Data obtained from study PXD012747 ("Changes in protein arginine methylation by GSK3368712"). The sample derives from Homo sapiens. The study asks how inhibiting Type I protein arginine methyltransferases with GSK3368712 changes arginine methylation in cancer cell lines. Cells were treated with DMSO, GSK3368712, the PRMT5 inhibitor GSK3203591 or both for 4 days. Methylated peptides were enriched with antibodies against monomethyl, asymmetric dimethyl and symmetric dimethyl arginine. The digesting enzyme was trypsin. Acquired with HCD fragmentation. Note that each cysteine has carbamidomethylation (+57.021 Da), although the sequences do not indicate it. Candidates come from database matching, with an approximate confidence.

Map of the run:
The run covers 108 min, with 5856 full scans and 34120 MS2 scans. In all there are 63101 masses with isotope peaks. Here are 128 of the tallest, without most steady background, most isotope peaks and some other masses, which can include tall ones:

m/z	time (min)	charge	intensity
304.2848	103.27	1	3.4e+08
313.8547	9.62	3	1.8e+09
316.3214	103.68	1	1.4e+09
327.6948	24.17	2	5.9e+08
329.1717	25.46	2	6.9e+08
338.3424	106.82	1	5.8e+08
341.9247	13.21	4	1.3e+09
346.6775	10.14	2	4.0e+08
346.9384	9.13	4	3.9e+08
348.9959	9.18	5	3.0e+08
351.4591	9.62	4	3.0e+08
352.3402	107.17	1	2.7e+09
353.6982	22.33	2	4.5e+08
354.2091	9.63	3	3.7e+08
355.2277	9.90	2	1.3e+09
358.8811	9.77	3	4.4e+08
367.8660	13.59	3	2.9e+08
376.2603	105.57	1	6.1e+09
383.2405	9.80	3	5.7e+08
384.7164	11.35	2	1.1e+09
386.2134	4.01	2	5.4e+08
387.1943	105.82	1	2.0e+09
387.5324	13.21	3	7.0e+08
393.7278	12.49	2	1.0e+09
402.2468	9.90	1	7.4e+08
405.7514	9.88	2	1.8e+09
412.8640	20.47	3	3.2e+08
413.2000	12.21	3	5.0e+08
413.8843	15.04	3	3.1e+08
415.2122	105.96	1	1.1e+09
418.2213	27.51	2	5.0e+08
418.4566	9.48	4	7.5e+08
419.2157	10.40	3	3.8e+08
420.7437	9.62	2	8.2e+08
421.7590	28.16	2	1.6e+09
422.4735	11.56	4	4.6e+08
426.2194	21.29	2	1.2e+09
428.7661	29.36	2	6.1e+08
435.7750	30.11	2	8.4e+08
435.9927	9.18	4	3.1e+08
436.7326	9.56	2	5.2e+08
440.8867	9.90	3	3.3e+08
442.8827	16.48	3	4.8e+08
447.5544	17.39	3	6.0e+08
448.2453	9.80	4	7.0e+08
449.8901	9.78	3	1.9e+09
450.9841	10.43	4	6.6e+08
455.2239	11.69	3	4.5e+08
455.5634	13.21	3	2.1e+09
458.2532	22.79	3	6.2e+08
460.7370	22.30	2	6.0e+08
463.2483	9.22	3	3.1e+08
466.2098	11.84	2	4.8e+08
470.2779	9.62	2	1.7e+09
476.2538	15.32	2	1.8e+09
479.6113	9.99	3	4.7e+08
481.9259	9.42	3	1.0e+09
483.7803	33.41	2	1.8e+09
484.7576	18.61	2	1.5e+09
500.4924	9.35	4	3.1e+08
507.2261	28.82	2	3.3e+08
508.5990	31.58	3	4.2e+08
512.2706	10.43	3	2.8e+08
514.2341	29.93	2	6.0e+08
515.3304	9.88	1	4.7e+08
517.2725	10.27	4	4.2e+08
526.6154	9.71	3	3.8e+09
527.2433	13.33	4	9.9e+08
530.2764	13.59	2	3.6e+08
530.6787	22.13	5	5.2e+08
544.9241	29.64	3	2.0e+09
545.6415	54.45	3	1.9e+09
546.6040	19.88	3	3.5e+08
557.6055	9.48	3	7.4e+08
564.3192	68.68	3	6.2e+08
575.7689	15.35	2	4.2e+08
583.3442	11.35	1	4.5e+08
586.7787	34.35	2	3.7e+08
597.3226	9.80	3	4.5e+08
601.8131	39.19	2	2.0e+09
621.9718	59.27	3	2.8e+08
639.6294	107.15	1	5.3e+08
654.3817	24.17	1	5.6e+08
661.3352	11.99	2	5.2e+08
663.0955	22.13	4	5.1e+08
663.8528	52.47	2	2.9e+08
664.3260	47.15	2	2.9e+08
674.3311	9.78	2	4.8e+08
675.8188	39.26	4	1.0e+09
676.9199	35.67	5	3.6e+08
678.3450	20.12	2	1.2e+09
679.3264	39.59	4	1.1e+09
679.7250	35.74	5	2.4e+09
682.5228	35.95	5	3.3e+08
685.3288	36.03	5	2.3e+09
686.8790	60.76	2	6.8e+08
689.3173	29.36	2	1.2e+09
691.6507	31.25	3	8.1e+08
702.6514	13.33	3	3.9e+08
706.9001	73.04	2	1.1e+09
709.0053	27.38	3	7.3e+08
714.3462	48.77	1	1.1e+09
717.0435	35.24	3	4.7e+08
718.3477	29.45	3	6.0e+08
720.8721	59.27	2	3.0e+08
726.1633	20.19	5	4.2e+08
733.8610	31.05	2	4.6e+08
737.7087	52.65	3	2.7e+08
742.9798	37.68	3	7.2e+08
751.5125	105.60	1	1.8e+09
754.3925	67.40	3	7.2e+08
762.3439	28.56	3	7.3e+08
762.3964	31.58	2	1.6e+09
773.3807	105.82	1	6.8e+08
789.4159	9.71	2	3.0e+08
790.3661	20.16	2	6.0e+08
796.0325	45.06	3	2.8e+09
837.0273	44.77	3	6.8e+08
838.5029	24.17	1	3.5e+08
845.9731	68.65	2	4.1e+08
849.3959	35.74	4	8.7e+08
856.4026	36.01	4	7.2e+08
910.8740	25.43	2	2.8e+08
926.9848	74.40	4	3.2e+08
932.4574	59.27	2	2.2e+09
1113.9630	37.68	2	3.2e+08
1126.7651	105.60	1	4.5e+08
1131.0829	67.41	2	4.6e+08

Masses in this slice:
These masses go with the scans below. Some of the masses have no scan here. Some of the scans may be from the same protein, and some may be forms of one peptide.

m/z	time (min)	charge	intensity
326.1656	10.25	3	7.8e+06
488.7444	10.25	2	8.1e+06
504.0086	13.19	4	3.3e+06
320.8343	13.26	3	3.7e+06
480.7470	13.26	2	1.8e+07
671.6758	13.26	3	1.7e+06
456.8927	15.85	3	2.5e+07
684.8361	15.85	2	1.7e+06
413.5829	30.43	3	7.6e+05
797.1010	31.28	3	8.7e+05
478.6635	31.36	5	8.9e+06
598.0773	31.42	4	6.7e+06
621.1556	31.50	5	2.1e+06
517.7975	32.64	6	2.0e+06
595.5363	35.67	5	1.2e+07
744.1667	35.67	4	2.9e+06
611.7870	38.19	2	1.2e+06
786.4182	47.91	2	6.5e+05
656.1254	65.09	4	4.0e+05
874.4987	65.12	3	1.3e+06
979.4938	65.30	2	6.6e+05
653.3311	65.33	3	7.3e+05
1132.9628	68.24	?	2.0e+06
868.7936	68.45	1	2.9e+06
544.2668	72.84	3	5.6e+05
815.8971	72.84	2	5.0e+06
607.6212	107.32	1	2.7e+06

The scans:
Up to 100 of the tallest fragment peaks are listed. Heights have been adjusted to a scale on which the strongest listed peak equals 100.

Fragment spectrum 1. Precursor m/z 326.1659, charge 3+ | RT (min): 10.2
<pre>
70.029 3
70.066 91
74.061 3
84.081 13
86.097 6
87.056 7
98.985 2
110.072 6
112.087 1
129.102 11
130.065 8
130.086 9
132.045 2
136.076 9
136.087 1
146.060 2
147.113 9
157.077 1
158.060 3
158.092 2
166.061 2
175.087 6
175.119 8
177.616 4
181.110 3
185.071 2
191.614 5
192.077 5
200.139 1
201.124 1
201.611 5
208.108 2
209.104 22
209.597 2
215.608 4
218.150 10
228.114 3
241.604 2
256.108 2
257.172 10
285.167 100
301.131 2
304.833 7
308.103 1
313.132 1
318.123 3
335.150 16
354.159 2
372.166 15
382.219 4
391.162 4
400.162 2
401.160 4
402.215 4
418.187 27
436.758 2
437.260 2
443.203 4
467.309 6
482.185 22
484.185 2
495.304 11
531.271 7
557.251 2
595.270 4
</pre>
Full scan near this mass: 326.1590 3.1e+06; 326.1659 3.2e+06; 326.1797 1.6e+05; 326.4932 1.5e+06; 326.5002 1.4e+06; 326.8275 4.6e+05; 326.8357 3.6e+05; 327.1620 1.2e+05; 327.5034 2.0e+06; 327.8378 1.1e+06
Assignments:
| m/z | ion |
|---|---|
| 175.119 | y1 |
| 335.150 | y2 |
| 482.185 | y3 |
| 595.270 | y4 |
| 285.167 | b3 |
| 382.219 | b4 |
| 191.614 | b4^2 |
| 495.304 | b5 |
| 158.092 | y1-NH3 |
| 318.123 | y2-NH3 |
| 418.187 | y3-CH4SO |
| 531.271 | y4-CH4SO |
| 257.172 | a3 |
| 467.309 | a5 |
| 304.833 | precursor-CH4SO^3 |
| 70.066 | P immonium |
| 86.097 | L/I immonium |
| 112.087 | R-NH3 immonium |
Proposed sequence: R[Methyl]GGPLM[Oxidation]CR
Assignment confidence: strong

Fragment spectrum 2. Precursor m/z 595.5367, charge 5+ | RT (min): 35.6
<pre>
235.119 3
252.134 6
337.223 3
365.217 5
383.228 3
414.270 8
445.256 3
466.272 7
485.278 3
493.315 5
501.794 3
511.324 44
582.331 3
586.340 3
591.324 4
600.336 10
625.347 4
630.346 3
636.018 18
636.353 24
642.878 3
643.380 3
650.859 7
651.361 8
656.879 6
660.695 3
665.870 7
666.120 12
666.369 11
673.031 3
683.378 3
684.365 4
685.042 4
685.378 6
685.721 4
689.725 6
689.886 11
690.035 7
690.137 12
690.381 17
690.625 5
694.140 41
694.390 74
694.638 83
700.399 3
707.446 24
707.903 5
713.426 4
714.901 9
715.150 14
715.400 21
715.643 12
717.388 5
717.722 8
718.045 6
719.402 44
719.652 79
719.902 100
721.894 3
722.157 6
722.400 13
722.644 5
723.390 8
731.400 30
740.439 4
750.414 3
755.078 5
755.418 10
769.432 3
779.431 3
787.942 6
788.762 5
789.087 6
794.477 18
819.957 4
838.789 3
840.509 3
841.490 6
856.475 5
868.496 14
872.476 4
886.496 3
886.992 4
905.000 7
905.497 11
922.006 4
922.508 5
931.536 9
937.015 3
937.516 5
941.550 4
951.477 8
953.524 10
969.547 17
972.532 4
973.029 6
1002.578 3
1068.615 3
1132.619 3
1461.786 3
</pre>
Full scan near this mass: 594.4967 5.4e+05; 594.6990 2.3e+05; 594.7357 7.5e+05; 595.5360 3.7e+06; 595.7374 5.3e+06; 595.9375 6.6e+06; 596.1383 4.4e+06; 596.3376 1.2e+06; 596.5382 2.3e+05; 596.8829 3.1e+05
Assignments:
| m/z | ion |
|---|---|
| 414.270 | y4 |
| 511.324 | y5 |
| 707.446 | y7 |
| 794.477 | y8 |
| 931.536 | y9 |
| 466.272 | y9^2 |
| 1002.578 | y10 |
| 501.794 | y10^2 |
| 1461.786 | y15 |
| 731.400 | y15^2 |
| 787.942 | y16^2 |
| 856.475 | y17^2 |
| 905.000 | y18^2 |
| 953.524 | y19^2 |
| 636.018 | y19^3 |
| 1068.615 | b10 |
| 700.399 | b13^2 |
| 788.762 | b23^3 |
| 886.496 | b26^3 |
| 905.497 | b27^3 |
| 722.400 | y15-H2O^2 |
| 779.431 | y16-NH3^2 |
| 252.134 | int(PPG) |
| 365.217 | int(PPGI) |
| 445.256 | int(PPHL) |
| 636.353 | y19^3+i |
Proposed sequence: VTLTR[Methyl]GGLQQPPHLPAGPHAHSPVPPGIK
Assignment confidence: very strong

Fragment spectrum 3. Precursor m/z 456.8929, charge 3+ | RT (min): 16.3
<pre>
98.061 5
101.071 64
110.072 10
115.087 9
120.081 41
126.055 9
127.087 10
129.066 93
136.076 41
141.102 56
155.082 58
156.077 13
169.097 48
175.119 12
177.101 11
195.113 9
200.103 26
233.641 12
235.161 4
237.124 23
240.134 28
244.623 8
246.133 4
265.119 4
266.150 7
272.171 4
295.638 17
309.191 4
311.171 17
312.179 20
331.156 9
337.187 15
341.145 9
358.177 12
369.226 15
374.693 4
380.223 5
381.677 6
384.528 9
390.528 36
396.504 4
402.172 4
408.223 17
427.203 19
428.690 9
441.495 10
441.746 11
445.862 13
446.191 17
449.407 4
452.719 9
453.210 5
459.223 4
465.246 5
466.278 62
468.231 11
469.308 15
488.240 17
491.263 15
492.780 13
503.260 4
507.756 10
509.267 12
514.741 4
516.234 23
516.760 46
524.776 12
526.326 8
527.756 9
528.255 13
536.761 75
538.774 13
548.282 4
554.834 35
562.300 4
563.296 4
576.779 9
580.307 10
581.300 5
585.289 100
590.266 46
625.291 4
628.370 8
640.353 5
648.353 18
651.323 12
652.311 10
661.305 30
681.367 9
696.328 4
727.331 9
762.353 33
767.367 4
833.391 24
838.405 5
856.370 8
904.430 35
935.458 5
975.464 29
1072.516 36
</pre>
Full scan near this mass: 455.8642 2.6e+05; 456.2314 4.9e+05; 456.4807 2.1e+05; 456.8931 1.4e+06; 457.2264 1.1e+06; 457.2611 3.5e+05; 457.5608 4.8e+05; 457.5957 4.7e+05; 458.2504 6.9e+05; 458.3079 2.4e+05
Assignments:
| m/z | ion |
|---|---|
| 156.077 | y1 |
| 312.179 | y2 |
| 427.203 | y3 |
| 590.266 | y4 |
| 295.638 | y4^2 |
| 661.305 | y5 |
| 331.156 | y5^2 |
| 762.353 | y6 |
| 381.677 | y6^2 |
| 833.391 | y7 |
| 904.430 | y8 |
| 452.719 | y8^2 |
| 975.464 | y9 |
| 488.240 | y9^2 |
| 1072.516 | y10 |
| 536.761 | y10^2 |
| 585.289 | y11^2 |
| 390.528 | y11^3 |
| 129.066 | b2 |
| 200.103 | b3 |
| 465.246 | b6 |
| 527.756 | y10-H2O^2 |
| 528.255 | y10-NH3^2 |
| 576.779 | y11-NH3^2 |
| 101.071 | a2 |
| 141.102 | int(AP-CO) |
| 169.097 | int(AP) |
| 195.113 | int(PP) |
| 240.134 | int(AAP) |
| 266.150 | int(APP) |
| 311.171 | int(PAAA) |
| 337.187 | int(AAPP) |
| 408.223 | int(PPAAA) |
| 110.072 | H immonium |
| 136.076 | Y immonium |
Proposed sequence: GAAPPAAATAYDRH
Assignment confidence: very strong

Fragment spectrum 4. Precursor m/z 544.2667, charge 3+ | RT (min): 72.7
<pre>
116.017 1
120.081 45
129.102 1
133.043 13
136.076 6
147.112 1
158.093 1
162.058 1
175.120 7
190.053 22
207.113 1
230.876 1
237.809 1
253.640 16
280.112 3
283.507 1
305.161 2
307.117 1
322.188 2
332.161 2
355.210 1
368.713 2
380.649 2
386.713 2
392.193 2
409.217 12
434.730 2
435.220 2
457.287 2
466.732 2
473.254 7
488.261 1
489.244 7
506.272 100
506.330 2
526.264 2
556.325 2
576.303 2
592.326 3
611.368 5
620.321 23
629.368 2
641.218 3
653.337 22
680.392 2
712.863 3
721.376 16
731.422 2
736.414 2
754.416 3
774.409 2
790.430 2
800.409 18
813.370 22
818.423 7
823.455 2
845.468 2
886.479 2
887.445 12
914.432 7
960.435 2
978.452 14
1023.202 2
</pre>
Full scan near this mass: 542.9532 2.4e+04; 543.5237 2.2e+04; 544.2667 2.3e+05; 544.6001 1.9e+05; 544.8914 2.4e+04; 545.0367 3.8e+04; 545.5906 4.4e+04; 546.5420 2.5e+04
Assignments:
| m/z | ion |
|---|---|
| 175.120 | y1 |
| 322.188 | y2 |
| 409.217 | y3 |
| 506.272 | y4 |
| 253.640 | y4^2 |
| 653.337 | y5 |
| 813.370 | y6 |
| 914.432 | y7 |
| 721.376 | y11^2 |
| 190.053 | b1 |
| 473.254 | b3 |
| 620.321 | b4 |
| 818.423 | b6 |
| 978.452 | b7 |
| 158.093 | y1-NH3 |
| 305.161 | y2-NH3 |
| 392.193 | y3-NH3 |
| 488.261 | y4-H2O |
| 489.244 | y4-NH3 |
| 712.863 | y11-NH3^2 |
| 556.325 | b4-CH4SO |
| 800.409 | b6-H2O |
| 960.435 | b7-H2O |
| 162.058 | a1 |
| 592.326 | a4 |
| 790.430 | a6 |
| 332.161 | int(FPS) |
| 120.081 | F immonium |
| 133.043 | C(cam) immonium |
Proposed sequence: [Acetyl]-M[Oxidation]LR[Methyl]FPTCFPSFR
Assignment confidence: very strong

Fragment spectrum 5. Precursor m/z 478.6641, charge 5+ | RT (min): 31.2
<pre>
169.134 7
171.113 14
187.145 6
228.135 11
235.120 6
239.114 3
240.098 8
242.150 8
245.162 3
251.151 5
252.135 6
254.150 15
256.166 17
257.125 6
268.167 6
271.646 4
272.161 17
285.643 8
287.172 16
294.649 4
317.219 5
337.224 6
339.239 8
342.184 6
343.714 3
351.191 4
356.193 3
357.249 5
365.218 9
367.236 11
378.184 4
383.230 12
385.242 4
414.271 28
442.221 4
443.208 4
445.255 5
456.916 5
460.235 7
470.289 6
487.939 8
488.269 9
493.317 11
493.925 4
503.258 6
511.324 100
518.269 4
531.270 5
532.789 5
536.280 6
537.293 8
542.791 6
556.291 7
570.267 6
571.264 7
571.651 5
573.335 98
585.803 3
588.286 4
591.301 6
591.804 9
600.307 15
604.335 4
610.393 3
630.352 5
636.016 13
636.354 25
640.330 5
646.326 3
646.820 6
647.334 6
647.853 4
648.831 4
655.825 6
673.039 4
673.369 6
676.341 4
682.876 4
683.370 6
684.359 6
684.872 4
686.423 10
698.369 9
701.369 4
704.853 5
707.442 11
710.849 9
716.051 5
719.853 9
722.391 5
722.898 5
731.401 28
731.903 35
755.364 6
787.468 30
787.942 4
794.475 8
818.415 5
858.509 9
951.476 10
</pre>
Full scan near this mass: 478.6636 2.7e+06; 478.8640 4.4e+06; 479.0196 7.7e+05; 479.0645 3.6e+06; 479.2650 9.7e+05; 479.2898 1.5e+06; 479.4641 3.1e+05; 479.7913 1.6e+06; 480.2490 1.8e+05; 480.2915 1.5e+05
Against scan 2, the neutral mass is about 584.36 Da lighter. The peaks in common include scan 2's y4, y5, y7, y8, y15^2, y16^2 and y19^3.
Assignments:
| m/z | ion |
|---|---|
| 317.219 | y3 |
| 414.271 | y4 |
| 511.324 | y5 |
| 256.166 | y5^2 |
| 610.393 | y6 |
| 707.442 | y7 |
| 794.475 | y8 |
| 682.876 | y14^2 |
| 731.401 | y15^2 |
| 487.939 | y15^3 |
| 787.942 | y16^2 |
| 636.016 | y19^3 |
| 228.135 | b3 |
| 356.193 | b4 |
| 722.391 | y15-H2O^2 |
| 252.135 | int(PPG) |
| 268.167 | int(PGI) |
| 365.218 | int(PPGI) |
| 445.255 | int(PPHL) |
| 531.270 | int(PAGPHA) |
| 636.354 | y19^3+i |
| 722.898 | y15-H2O^2+i |
| 731.903 | y15^2+i |
Proposed sequence: GGLQQPPHLPAGPHAHSPVPPGIK
Assignment confidence: very strong

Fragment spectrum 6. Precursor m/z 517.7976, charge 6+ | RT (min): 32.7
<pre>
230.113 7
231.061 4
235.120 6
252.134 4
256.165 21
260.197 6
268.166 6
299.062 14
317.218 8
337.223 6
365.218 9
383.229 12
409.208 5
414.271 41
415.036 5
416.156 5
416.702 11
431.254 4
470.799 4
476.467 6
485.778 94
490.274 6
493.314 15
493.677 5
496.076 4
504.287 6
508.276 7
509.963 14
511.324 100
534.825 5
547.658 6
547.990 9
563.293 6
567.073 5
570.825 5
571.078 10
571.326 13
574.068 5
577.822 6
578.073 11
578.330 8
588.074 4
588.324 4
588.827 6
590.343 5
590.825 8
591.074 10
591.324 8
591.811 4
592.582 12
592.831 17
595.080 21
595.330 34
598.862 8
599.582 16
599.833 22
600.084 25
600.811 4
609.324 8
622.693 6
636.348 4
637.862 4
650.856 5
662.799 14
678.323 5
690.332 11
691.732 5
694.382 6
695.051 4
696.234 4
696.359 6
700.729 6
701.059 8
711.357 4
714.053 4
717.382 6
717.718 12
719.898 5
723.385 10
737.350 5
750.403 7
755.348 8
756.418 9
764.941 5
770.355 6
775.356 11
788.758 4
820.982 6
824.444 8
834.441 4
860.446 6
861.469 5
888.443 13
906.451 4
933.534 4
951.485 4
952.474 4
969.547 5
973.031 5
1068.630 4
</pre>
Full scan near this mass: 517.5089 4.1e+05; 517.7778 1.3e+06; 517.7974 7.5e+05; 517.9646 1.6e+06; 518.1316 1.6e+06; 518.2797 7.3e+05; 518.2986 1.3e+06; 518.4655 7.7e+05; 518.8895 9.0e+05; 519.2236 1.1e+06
Compared with scan 5, the neutral mass is about 712.46 Da heavier. The peaks in common include scan 5's y3, y4, y5 and y5^2.
Assignments:
| m/z | ion |
|---|---|
| 260.197 | y2 |
| 317.218 | y3 |
| 414.271 | y4 |
| 511.324 | y5 |
| 256.165 | y5^2 |
| 470.799 | b9^2 |
| 534.825 | b10^2 |
| 598.862 | b11^2 |
| 509.963 | b14^3 |
| 820.982 | b15^2 |
| 547.658 | b15^3 |
| 933.534 | b18^2 |
| 622.693 | b18^3 |
| 700.729 | b20^3 |
| 590.343 | b11-NH3^2 |
| 252.134 | int(PPG) |
| 268.166 | int(PGI) |
| 365.218 | int(PPGI) |
| 547.990 | b15^3+i |
| 701.059 | b20^3+i |
Proposed sequence: KVTLTR[Methyl]GGLQQPPHLPAGPHAHSPVPPGIK
Assignment confidence: moderate
Next best: K[Methyl]VTLTRGGLQQPPHLPAGPHAHSPVPPGIK (very weak)

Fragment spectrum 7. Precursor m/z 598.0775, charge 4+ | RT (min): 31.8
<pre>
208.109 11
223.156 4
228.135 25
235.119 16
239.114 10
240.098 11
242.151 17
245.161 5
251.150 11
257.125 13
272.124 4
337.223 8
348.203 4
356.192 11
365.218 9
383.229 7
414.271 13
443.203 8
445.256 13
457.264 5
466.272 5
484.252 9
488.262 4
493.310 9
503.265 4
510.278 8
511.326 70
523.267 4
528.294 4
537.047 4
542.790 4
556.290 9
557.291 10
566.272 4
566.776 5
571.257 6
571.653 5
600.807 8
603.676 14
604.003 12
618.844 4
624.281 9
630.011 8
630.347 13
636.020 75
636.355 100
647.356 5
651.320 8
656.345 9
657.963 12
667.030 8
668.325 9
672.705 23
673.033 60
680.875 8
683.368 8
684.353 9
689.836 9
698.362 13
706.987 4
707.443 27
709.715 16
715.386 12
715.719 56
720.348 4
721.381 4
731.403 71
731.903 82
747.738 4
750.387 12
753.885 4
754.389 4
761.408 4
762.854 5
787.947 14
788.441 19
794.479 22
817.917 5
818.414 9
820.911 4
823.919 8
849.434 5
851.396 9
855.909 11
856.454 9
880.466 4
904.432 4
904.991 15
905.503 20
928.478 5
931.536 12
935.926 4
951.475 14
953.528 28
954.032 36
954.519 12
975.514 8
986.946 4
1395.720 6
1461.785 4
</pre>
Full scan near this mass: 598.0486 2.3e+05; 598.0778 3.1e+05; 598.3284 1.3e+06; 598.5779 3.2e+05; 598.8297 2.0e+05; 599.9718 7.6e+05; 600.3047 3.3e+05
The same neutral mass as scan 5, in a different charge state. Recurring here: that scan's b4, y4, y5, y7, y8, y15^2, y16^2 and y19^3.
Assignments:
| m/z | ion |
|---|---|
| 414.271 | y4 |
| 511.326 | y5 |
| 707.443 | y7 |
| 794.479 | y8 |
| 931.536 | y9 |
| 466.272 | y9^2 |
| 618.844 | y12^2 |
| 647.356 | y13^2 |
| 1461.785 | y15 |
| 731.403 | y15^2 |
| 787.947 | y16^2 |
| 904.991 | y18^2 |
| 603.676 | y18^3 |
| 953.528 | y19^2 |
| 636.020 | y19^3 |
| 721.381 | y21^3 |
| 228.135 | b3 |
| 356.192 | b4 |
| 484.252 | b5 |
| 457.264 | y9-H2O^2 |
| 348.203 | int(PHL) |
| 365.218 | int(PPGI) |
| 445.256 | int(PPHL) |
| 636.355 | y19^3+i |
| 731.903 | y15^2+i |
| 954.032 | y19^2+i |
Proposed sequence: GGLQQPPHLPAGPHAHSPVPPGIK
Assignment confidence: very strong

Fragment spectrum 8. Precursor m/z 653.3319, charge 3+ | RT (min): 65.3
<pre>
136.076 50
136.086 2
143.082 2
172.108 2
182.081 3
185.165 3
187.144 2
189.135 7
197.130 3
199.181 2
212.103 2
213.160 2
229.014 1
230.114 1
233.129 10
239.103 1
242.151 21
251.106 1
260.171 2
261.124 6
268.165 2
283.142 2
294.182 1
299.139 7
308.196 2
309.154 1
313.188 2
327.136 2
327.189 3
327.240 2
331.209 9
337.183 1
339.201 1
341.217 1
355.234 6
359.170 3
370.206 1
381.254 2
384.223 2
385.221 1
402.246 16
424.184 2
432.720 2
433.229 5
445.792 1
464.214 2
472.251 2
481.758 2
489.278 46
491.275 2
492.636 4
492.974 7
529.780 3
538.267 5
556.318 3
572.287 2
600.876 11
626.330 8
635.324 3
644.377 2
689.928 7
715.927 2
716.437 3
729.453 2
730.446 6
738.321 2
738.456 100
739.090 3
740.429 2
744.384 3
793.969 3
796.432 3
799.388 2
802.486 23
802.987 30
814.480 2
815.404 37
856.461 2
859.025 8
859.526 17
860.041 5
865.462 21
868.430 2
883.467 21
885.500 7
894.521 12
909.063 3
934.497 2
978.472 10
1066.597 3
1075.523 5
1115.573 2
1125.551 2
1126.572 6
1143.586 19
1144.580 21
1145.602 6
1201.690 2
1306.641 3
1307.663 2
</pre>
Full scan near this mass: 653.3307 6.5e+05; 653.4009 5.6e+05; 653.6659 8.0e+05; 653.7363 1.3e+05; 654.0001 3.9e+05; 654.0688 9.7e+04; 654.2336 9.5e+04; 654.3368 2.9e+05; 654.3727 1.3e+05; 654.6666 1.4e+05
Assignments:
| m/z | ion |
|---|---|
| 189.135 | y1 |
| 260.171 | y2 |
| 331.209 | y3 |
| 402.246 | y4 |
| 489.278 | y5 |
| 815.404 | y7 |
| 978.472 | y8 |
| 1075.523 | y9 |
| 538.267 | y9^2 |
| 359.170 | b3 |
| 626.330 | b6 |
| 796.432 | b8 |
| 883.467 | b9 |
| 1143.586 | b11 |
| 1306.641 | b12 |
| 172.108 | y1-NH3 |
| 385.221 | y4-NH3 |
| 472.251 | y5-NH3 |
| 635.324 | y6-NH3 |
| 865.462 | b9-H2O |
| 1126.572 | b11-NH3 |
| 212.103 | int(SAA-H2O) |
| 230.114 | int(SAA) |
| 268.165 | int(PGL) |
| 309.154 | int(PNP) |
| 341.217 | int(GLLG) |
| 424.184 | int(PYY) |
| 136.076 | Y immonium |
| 1144.580 | b11+i |
Proposed sequence: FPNPGLLGSPYYYSAAAR[Methyl]
Assignment confidence: very strong

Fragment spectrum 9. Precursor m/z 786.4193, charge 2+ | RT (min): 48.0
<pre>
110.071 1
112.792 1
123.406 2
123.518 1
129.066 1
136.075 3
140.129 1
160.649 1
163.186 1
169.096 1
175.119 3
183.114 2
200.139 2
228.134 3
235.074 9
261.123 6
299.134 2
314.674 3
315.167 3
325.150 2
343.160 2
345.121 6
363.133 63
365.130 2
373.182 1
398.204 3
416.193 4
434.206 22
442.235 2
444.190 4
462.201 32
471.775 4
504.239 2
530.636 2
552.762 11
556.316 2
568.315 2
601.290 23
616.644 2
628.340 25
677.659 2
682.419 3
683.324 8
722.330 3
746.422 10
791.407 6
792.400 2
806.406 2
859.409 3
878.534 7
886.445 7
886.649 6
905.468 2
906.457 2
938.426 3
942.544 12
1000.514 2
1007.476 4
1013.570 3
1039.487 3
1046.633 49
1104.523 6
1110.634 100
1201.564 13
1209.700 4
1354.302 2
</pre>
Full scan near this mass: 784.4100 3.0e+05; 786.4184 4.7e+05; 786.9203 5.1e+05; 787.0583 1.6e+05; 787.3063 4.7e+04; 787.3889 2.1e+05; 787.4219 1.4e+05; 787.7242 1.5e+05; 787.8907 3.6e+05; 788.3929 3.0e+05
Assignments:
| m/z | ion |
|---|---|
| 746.422 | y6 |
| 942.544 | y8 |
| 471.775 | y8^2 |
| 1013.570 | y9 |
| 1110.634 | y10 |
| 1209.700 | y11 |
| 235.074 | b2 |
| 363.133 | b3 |
| 462.201 | b4 |
| 682.419 | y6-CH4SO |
| 1046.633 | y10-CH4SO |
| 299.134 | b3-CH4SO |
| 345.121 | b3-H2O |
| 398.204 | b4-CH4SO |
| 444.190 | b4-H2O |
| 434.206 | a4 |
| 169.096 | int(PA) |
| 200.139 | int(QV-CO) |
| 228.134 | int(QV) |
| 315.167 | int(SQV) |
Proposed sequence: M[Oxidation]SQVPAPVPLM[Oxidation]SLR[Methyl]
Assignment confidence: strong

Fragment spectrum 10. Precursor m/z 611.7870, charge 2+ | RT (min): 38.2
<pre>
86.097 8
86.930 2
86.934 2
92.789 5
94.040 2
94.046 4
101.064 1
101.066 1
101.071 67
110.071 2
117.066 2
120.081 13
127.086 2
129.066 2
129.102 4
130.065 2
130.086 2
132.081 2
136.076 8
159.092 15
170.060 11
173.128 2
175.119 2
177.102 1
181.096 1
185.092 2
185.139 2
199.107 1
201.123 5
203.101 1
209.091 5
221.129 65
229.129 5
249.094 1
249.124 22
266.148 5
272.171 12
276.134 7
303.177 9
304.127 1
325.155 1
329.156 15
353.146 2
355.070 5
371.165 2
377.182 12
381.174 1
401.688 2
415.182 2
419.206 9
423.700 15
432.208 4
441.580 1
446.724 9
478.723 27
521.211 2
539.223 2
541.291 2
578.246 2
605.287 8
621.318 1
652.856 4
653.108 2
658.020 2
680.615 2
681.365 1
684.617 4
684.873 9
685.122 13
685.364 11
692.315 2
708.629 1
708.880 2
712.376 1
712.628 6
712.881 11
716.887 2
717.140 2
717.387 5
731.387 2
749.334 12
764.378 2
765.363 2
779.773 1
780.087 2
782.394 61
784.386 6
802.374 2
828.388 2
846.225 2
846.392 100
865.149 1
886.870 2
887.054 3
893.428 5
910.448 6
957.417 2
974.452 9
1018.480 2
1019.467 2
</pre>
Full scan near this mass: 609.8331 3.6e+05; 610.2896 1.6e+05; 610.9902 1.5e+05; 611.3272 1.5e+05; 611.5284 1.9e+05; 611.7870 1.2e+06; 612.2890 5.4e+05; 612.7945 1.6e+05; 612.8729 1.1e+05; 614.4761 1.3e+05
Assignments:
| m/z | ion |
|---|---|
| 175.119 | y1 |
| 272.171 | y2 |
| 419.206 | y3 |
| 605.287 | y4 |
| 692.315 | y5 |
| 749.334 | y6 |
| 846.392 | y7 |
| 423.700 | y7^2 |
| 974.452 | y8 |
| 249.124 | b2 |
| 377.182 | b3 |
| 541.291 | y4-CH4SO |
| 782.394 | y7-CH4SO |
| 828.388 | y7-H2O |
| 415.182 | y7-NH3^2 |
| 910.448 | y8-CH4SO |
| 957.417 | y8-NH3 |
| 478.723 | y8-H2O^2 |
| 221.129 | a2 |
| 276.134 | int(FQ) |
| 101.071 | Q immonium |
| 120.081 | F immonium |
| 159.092 | W immonium |
Proposed sequence: TFQPGSWM[Oxidation]PR
Assignment confidence: very strong

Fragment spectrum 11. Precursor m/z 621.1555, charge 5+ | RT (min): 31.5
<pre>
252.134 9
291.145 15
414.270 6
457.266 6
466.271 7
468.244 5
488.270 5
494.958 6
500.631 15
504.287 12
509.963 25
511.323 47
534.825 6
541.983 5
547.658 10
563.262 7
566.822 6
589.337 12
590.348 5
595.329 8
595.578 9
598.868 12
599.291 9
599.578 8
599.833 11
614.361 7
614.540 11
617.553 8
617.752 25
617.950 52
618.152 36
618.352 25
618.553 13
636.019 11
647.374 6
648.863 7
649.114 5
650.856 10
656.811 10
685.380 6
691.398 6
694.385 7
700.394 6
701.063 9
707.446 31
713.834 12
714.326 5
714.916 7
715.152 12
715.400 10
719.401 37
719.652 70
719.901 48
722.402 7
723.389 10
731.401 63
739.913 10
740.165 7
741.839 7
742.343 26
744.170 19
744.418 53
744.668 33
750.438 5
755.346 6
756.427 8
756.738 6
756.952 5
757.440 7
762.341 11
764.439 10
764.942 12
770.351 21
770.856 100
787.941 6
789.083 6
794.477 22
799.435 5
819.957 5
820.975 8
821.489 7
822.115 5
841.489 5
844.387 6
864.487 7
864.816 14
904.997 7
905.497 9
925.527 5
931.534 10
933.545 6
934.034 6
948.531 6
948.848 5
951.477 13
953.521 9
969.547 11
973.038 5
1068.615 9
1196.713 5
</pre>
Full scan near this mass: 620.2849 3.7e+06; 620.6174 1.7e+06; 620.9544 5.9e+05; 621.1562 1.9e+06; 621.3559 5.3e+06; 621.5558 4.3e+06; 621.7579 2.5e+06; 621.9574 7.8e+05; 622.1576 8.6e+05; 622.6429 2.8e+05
Compared with scan 2, the neutral mass is about 128.09 Da heavier. Shared peaks include that scan's y8, y9, y9^2, y15^2, y16^2, y18^2, y19^2 and y19^3. Shifted by that mass, divided by the ion's charge: scan 2's b10 to 1196.713 (b11 here), b13^2 to 764.439 (b14^2 here).
Assignments:
| m/z | ion |
|---|---|
| 414.270 | y4 |
| 511.323 | y5 |
| 707.446 | y7 |
| 794.477 | y8 |
| 931.534 | y9 |
| 466.271 | y9^2 |
| 731.401 | y15^2 |
| 787.941 | y16^2 |
| 904.997 | y18^2 |
| 953.521 | y19^2 |
| 636.019 | y19^3 |
| 534.825 | b10^2 |
| 1196.713 | b11 |
| 764.439 | b14^2 |
| 509.963 | b14^3 |
| 820.975 | b15^2 |
| 547.658 | b15^3 |
| 933.545 | b18^2 |
| 864.487 | b25^3 |
| 457.266 | y9-H2O^2 |
| 722.402 | y15-H2O^2 |
| 590.348 | b11-NH3^2 |
| 617.553 | precursor-H2O^5 |
| 617.752 | precursor-NH3^5 |
| 252.134 | int(PPG) |
| 617.950 | precursor-NH3^5+i |
| 618.152 | precursor-NH3^5+2i |
| 618.352 | precursor-NH3^5+3i |
| 764.942 | b14^2+i |
| 864.816 | b25^3+i |
| 905.497 | y18^2+i |
Proposed sequence: KVTLTR[Methyl]GGLQQPPHLPAGPHAHSPVPPGIK
Assignment confidence: moderate
Next best: K[Methyl]VTLTRGGLQQPPHLPAGPHAHSPVPPGIK (very weak)

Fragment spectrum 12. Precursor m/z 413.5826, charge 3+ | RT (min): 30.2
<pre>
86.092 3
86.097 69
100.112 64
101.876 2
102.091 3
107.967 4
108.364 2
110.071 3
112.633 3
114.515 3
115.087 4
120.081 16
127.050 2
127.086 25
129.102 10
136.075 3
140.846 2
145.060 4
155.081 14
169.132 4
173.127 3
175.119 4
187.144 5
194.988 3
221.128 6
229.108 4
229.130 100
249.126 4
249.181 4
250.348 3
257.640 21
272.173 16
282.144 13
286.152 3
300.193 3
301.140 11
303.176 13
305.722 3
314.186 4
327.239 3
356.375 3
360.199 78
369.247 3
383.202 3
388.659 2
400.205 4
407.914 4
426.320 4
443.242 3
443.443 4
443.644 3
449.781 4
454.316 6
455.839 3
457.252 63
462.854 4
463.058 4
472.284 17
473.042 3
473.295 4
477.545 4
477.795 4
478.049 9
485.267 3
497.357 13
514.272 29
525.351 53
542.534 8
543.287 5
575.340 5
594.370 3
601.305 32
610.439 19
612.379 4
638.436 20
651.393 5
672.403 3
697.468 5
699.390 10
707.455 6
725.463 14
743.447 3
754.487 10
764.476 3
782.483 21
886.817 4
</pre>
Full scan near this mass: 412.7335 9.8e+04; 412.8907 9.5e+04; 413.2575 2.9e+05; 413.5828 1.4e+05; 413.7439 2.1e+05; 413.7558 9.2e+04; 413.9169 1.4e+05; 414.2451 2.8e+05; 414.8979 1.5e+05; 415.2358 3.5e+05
Assignments:
| m/z | ion |
|---|---|
| 175.119 | y1 |
| 272.173 | y2 |
| 457.252 | y4 |
| 229.130 | y4^2 |
| 514.272 | y5 |
| 257.640 | y5^2 |
| 601.305 | y6 |
| 525.351 | b5 |
| 638.436 | b6 |
| 725.463 | b7 |
| 782.483 | b8 |
| 249.126 | y5-NH3^2 |
| 707.455 | b7-H2O |
| 764.476 | b8-H2O |
| 115.087 | a2 |
| 497.357 | a5 |
| 610.439 | a6 |
| 697.468 | a7 |
| 127.050 | int(SG-H2O) |
| 145.060 | int(SG) |
| 300.193 | int(VLS) |
| 454.316 | int(AVR[Dimethyl]V) |
| 86.097 | L/I immonium |
Proposed sequence: AAVR[Dimethyl]VLSGANPR
Assignment confidence: strong

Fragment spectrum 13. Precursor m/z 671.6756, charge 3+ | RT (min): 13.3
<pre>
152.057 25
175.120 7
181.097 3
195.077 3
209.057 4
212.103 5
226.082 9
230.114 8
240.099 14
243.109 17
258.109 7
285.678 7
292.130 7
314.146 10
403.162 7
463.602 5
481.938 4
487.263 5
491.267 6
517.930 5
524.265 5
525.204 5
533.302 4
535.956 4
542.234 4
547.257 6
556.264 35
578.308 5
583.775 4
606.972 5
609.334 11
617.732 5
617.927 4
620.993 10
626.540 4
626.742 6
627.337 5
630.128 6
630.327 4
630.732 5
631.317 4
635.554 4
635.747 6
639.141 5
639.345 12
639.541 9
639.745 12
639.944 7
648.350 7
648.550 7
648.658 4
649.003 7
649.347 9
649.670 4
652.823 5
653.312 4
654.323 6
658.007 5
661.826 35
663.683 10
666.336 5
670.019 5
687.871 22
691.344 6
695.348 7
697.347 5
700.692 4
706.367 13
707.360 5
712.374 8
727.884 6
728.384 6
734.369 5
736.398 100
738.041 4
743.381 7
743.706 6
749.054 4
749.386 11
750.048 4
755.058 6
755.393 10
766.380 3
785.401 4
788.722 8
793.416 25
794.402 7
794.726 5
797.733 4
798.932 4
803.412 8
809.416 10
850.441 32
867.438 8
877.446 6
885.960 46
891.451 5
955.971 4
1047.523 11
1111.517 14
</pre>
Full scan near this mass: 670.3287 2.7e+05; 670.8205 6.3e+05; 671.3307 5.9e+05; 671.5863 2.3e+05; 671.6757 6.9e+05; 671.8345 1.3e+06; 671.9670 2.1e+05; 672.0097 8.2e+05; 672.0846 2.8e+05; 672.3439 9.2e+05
Assignments:
| m/z | ion |
|---|---|
| 175.120 | y1 |
| 639.345 | y13^2 |
| 687.871 | y14^2 |
| 736.398 | y15^2 |
| 793.416 | y16^2 |
| 850.441 | y17^2 |
| 885.960 | y18^2 |
| 243.109 | b2 |
| 314.146 | b3 |
| 542.234 | b5 |
| 695.348 | b14^2 |
| 891.451 | b18^2 |
| 727.884 | y15-NH3^2 |
| 877.446 | y18-NH3^2 |
| 226.082 | b2-NH3 |
| 525.204 | b5-NH3 |
| 728.384 | y15-NH3^2+i |
Proposed sequence: NQANNPPANALR[Methyl]GGASHPGR
Assignment confidence: strong

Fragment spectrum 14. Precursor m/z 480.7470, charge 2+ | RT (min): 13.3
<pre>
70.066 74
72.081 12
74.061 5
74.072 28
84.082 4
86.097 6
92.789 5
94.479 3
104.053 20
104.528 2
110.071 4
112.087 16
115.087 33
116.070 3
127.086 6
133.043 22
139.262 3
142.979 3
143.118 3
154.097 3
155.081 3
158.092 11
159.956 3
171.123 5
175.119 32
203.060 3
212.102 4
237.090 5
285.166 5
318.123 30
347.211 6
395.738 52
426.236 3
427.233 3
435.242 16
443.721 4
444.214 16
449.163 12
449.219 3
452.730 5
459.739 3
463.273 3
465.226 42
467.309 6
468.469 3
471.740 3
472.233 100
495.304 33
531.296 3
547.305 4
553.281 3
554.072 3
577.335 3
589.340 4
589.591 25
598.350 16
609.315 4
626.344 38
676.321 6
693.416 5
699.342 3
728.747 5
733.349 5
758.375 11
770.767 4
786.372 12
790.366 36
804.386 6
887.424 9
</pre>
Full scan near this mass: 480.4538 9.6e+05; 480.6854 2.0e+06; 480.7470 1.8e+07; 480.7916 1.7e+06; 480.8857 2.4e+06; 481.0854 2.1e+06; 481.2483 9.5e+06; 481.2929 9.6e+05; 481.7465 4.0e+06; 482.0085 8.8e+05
Against scan 1, the neutral mass is about 16.00 Da lighter. Shared peaks include that scan's b3, b5 and y1.
Assignments:
| m/z | ion |
|---|---|
| 175.119 | y1 |
| 676.321 | y5 |
| 733.349 | y6 |
| 790.366 | y7 |
| 285.166 | b3 |
| 495.304 | b5 |
| 626.344 | b6 |
| 786.372 | b7 |
| 158.092 | y1-NH3 |
| 318.123 | y2-NH3 |
| 449.163 | y3-NH3 |
| 609.315 | b6-NH3 |
| 467.309 | a5 |
| 598.350 | a6 |
| 758.375 | a7 |
| 471.740 | precursor-H2O^2 |
| 472.233 | precursor-NH3^2 |
| 127.086 | int(GP-CO) |
| 155.081 | int(GP) |
| 212.102 | int(GGP) |
| 70.066 | P immonium |
| 86.097 | L/I immonium |
| 104.053 | M immonium |
| 112.087 | R-NH3 immonium |
| 133.043 | C(cam) immonium |
Proposed sequence: R[Methyl]GGPLMCR
Assignment confidence: very strong

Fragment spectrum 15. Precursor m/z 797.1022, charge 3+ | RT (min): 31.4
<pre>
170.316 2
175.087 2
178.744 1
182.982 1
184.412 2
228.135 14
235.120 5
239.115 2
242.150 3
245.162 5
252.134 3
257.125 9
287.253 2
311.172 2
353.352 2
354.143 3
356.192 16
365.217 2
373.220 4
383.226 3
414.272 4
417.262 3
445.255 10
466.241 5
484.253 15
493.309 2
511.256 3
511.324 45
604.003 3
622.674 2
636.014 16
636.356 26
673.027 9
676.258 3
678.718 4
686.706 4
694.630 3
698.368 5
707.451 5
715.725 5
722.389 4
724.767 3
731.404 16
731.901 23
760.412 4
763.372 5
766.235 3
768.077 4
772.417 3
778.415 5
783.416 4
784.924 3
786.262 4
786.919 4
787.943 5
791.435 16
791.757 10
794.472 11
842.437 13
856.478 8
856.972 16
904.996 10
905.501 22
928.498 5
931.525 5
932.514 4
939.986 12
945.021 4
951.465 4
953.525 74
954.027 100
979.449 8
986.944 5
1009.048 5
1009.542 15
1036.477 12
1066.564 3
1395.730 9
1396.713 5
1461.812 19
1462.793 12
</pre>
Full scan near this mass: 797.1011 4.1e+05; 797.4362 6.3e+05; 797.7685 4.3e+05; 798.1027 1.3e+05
The same neutral mass as scan 5, at another charge and at about the same time. The peaks in common include scan 5's b3, b4, y4, y5, y7, y8, y15^2 and y16^2.
Assignments:
| m/z | ion |
|---|---|
| 414.272 | y4 |
| 511.324 | y5 |
| 707.451 | y7 |
| 794.472 | y8 |
| 931.525 | y9 |
| 1461.812 | y15 |
| 731.404 | y15^2 |
| 787.943 | y16^2 |
| 856.478 | y17^2 |
| 904.996 | y18^2 |
| 953.525 | y19^2 |
| 228.135 | b3 |
| 356.192 | b4 |
| 484.253 | b5 |
| 928.498 | b9 |
| 939.986 | b19^2 |
| 722.389 | y15-H2O^2 |
| 945.021 | y19-NH3^2 |
| 1009.048 | y20-NH3^2 |
| 466.241 | b5-H2O |
| 791.435 | precursor-NH3^3 |
| 252.134 | int(PPG) |
| 365.217 | int(PPGI) |
| 445.255 | int(PPHL) |
| 731.901 | y15^2+i |
| 856.972 | y17^2+i |
| 954.027 | y19^2+i |
Proposed sequence: GGLQQPPHLPAGPHAHSPVPPGIK
Assignment confidence: very strong

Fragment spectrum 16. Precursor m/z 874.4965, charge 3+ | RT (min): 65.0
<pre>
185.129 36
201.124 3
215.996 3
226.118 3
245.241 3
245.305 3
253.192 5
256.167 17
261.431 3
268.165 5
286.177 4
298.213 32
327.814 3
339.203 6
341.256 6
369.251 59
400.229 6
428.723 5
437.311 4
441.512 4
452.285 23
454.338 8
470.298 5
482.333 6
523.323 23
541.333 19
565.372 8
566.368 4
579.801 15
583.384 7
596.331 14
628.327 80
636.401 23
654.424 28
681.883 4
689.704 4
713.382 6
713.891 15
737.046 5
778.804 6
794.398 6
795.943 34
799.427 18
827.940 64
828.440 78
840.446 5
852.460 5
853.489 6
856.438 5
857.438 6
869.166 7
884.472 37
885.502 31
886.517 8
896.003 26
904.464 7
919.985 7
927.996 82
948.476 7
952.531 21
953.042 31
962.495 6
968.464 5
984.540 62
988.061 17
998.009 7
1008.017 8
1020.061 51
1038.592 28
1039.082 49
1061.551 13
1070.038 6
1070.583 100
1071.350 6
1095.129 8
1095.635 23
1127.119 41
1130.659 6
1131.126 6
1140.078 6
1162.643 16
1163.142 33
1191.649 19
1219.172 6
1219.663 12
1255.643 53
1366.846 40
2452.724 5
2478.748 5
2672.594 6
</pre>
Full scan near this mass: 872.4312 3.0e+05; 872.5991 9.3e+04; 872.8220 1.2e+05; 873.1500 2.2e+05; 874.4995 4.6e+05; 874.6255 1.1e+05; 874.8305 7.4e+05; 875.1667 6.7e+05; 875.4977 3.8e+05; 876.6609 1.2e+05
Assignments:
| m/z | ion |
|---|---|
| 1061.551 | y11 |
| 579.801 | y12^2 |
| 1255.643 | y13 |
| 628.327 | y13^2 |
| 713.382 | y14^2 |
| 799.427 | y16^2 |
| 827.940 | y17^2 |
| 884.472 | y18^2 |
| 927.996 | y19^2 |
| 984.540 | y20^2 |
| 1020.061 | y21^2 |
| 1070.583 | y22^2 |
| 1127.119 | y23^2 |
| 1162.643 | y24^2 |
| 1219.172 | y25^2 |
| 185.129 | b2 |
| 298.213 | b3 |
| 369.251 | b4 |
| 482.333 | b5 |
| 583.384 | b6 |
| 654.424 | b7 |
| 1366.846 | b14 |
| 1191.649 | y13-CH4SO |
| 596.331 | y13-CH4SO^2 |
| 795.943 | y17-CH4SO^2 |
| 896.003 | y19-CH4SO^2 |
| 988.061 | y21-CH4SO^2 |
| 1095.129 | y23-CH4SO^2 |
| 565.372 | b6-H2O |
| 636.401 | b7-H2O |
| 341.256 | a4 |
| 454.338 | a5 |
| 201.124 | int(IS) |
| 256.167 | int(ALA) |
| 268.165 | int(ALT-H2O) |
| 286.177 | int(ALT) |
| 400.229 | int(GTAR[Methyl]) |
| 828.440 | y17^2+i |
| 1163.142 | y24^2+i |
| 1219.663 | y25^2+i |
Proposed sequence: IALALTAISLGTAR[Methyl]PPPSM[Oxidation]SAAGLAAR[Methyl]
Assignment confidence: strong

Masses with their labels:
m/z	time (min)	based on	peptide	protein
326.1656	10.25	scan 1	R[Methyl]GGPLM[Oxidation]CR	RBM33
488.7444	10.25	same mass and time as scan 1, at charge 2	R[Methyl]GGPLM[Oxidation]CR	RBM33
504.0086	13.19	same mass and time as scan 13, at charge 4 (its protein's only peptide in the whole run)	NQANNPPANALR[Methyl]GGASHPGR	ZNFX1 (rests on one peptide)
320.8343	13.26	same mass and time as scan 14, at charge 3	R[Methyl]GGPLMCR	RBM33
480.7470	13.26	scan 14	R[Methyl]GGPLMCR	RBM33
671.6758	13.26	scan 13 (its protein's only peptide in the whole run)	NQANNPPANALR[Methyl]GGASHPGR	ZNFX1 (rests on one peptide)
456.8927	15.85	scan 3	GAAPPAAATAYDRH	PAX5
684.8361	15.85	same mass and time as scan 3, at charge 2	GAAPPAAATAYDRH	PAX5
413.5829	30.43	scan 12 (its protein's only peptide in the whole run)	AAVR[Dimethyl]VLSGANPR	ABCA7 (rests on one peptide)
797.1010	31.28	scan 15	GGLQQPPHLPAGPHAHSPVPPGIK	RBM33
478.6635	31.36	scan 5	GGLQQPPHLPAGPHAHSPVPPGIK	RBM33
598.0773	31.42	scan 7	GGLQQPPHLPAGPHAHSPVPPGIK	RBM33
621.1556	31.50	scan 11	KVTLTR[Methyl]GGLQQPPHLPAGPHAHSPVPPGIK (site uncertain)	RBM33
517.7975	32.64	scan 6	KVTLTR[Methyl]GGLQQPPHLPAGPHAHSPVPPGIK (site uncertain)	RBM33
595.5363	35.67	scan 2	VTLTR[Methyl]GGLQQPPHLPAGPHAHSPVPPGIK	RBM33
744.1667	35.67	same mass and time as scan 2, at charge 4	VTLTR[Methyl]GGLQQPPHLPAGPHAHSPVPPGIK	RBM33
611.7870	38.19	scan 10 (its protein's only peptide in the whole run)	TFQPGSWM[Oxidation]PR	NDUFAF2 (rests on one peptide)
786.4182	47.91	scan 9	M[Oxidation]SQVPAPVPLM[Oxidation]SLR[Methyl]	SRRM2
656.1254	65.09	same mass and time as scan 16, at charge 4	IALALTAISLGTAR[Methyl]PPPSM[Oxidation]SAAGLAAR[Methyl]	SRRM2
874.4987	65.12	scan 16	IALALTAISLGTAR[Methyl]PPPSM[Oxidation]SAAGLAAR[Methyl]	SRRM2
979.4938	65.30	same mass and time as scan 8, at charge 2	FPNPGLLGSPYYYSAAAR[Methyl]	PAX5
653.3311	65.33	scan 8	FPNPGLLGSPYYYSAAAR[Methyl]	PAX5
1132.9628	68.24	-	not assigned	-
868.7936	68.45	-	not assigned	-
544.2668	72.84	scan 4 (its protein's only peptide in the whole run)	[Acetyl]-M[Oxidation]LR[Methyl]FPTCFPSFR	ANAPC4 (rests on one peptide)
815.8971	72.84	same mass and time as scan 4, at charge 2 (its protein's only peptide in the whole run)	[Acetyl]-M[Oxidation]LR[Methyl]FPTCFPSFR	ANAPC4 (rests on one peptide)
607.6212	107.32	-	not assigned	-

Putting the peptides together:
- Scans 1, 2, 5, 6, 7, 11, 14 and 15: 4 peptides of RNA-binding protein 33 (RBM33, Q96EV2). These scans cover residues 279-286 and 1023-1052 of its 1170 residues.
- Scans 3 and 8: 2 peptides of Paired box protein Pax-5 (PAX5, Q02548). These scans cover residues 360-391 of its 391 residues.
- Scans 9 and 16: 2 peptides of Serine/arginine repetitive matrix protein 2 (SRRM2, Q9UQ35). These scans cover residues 2181-2221 of its 2752 residues.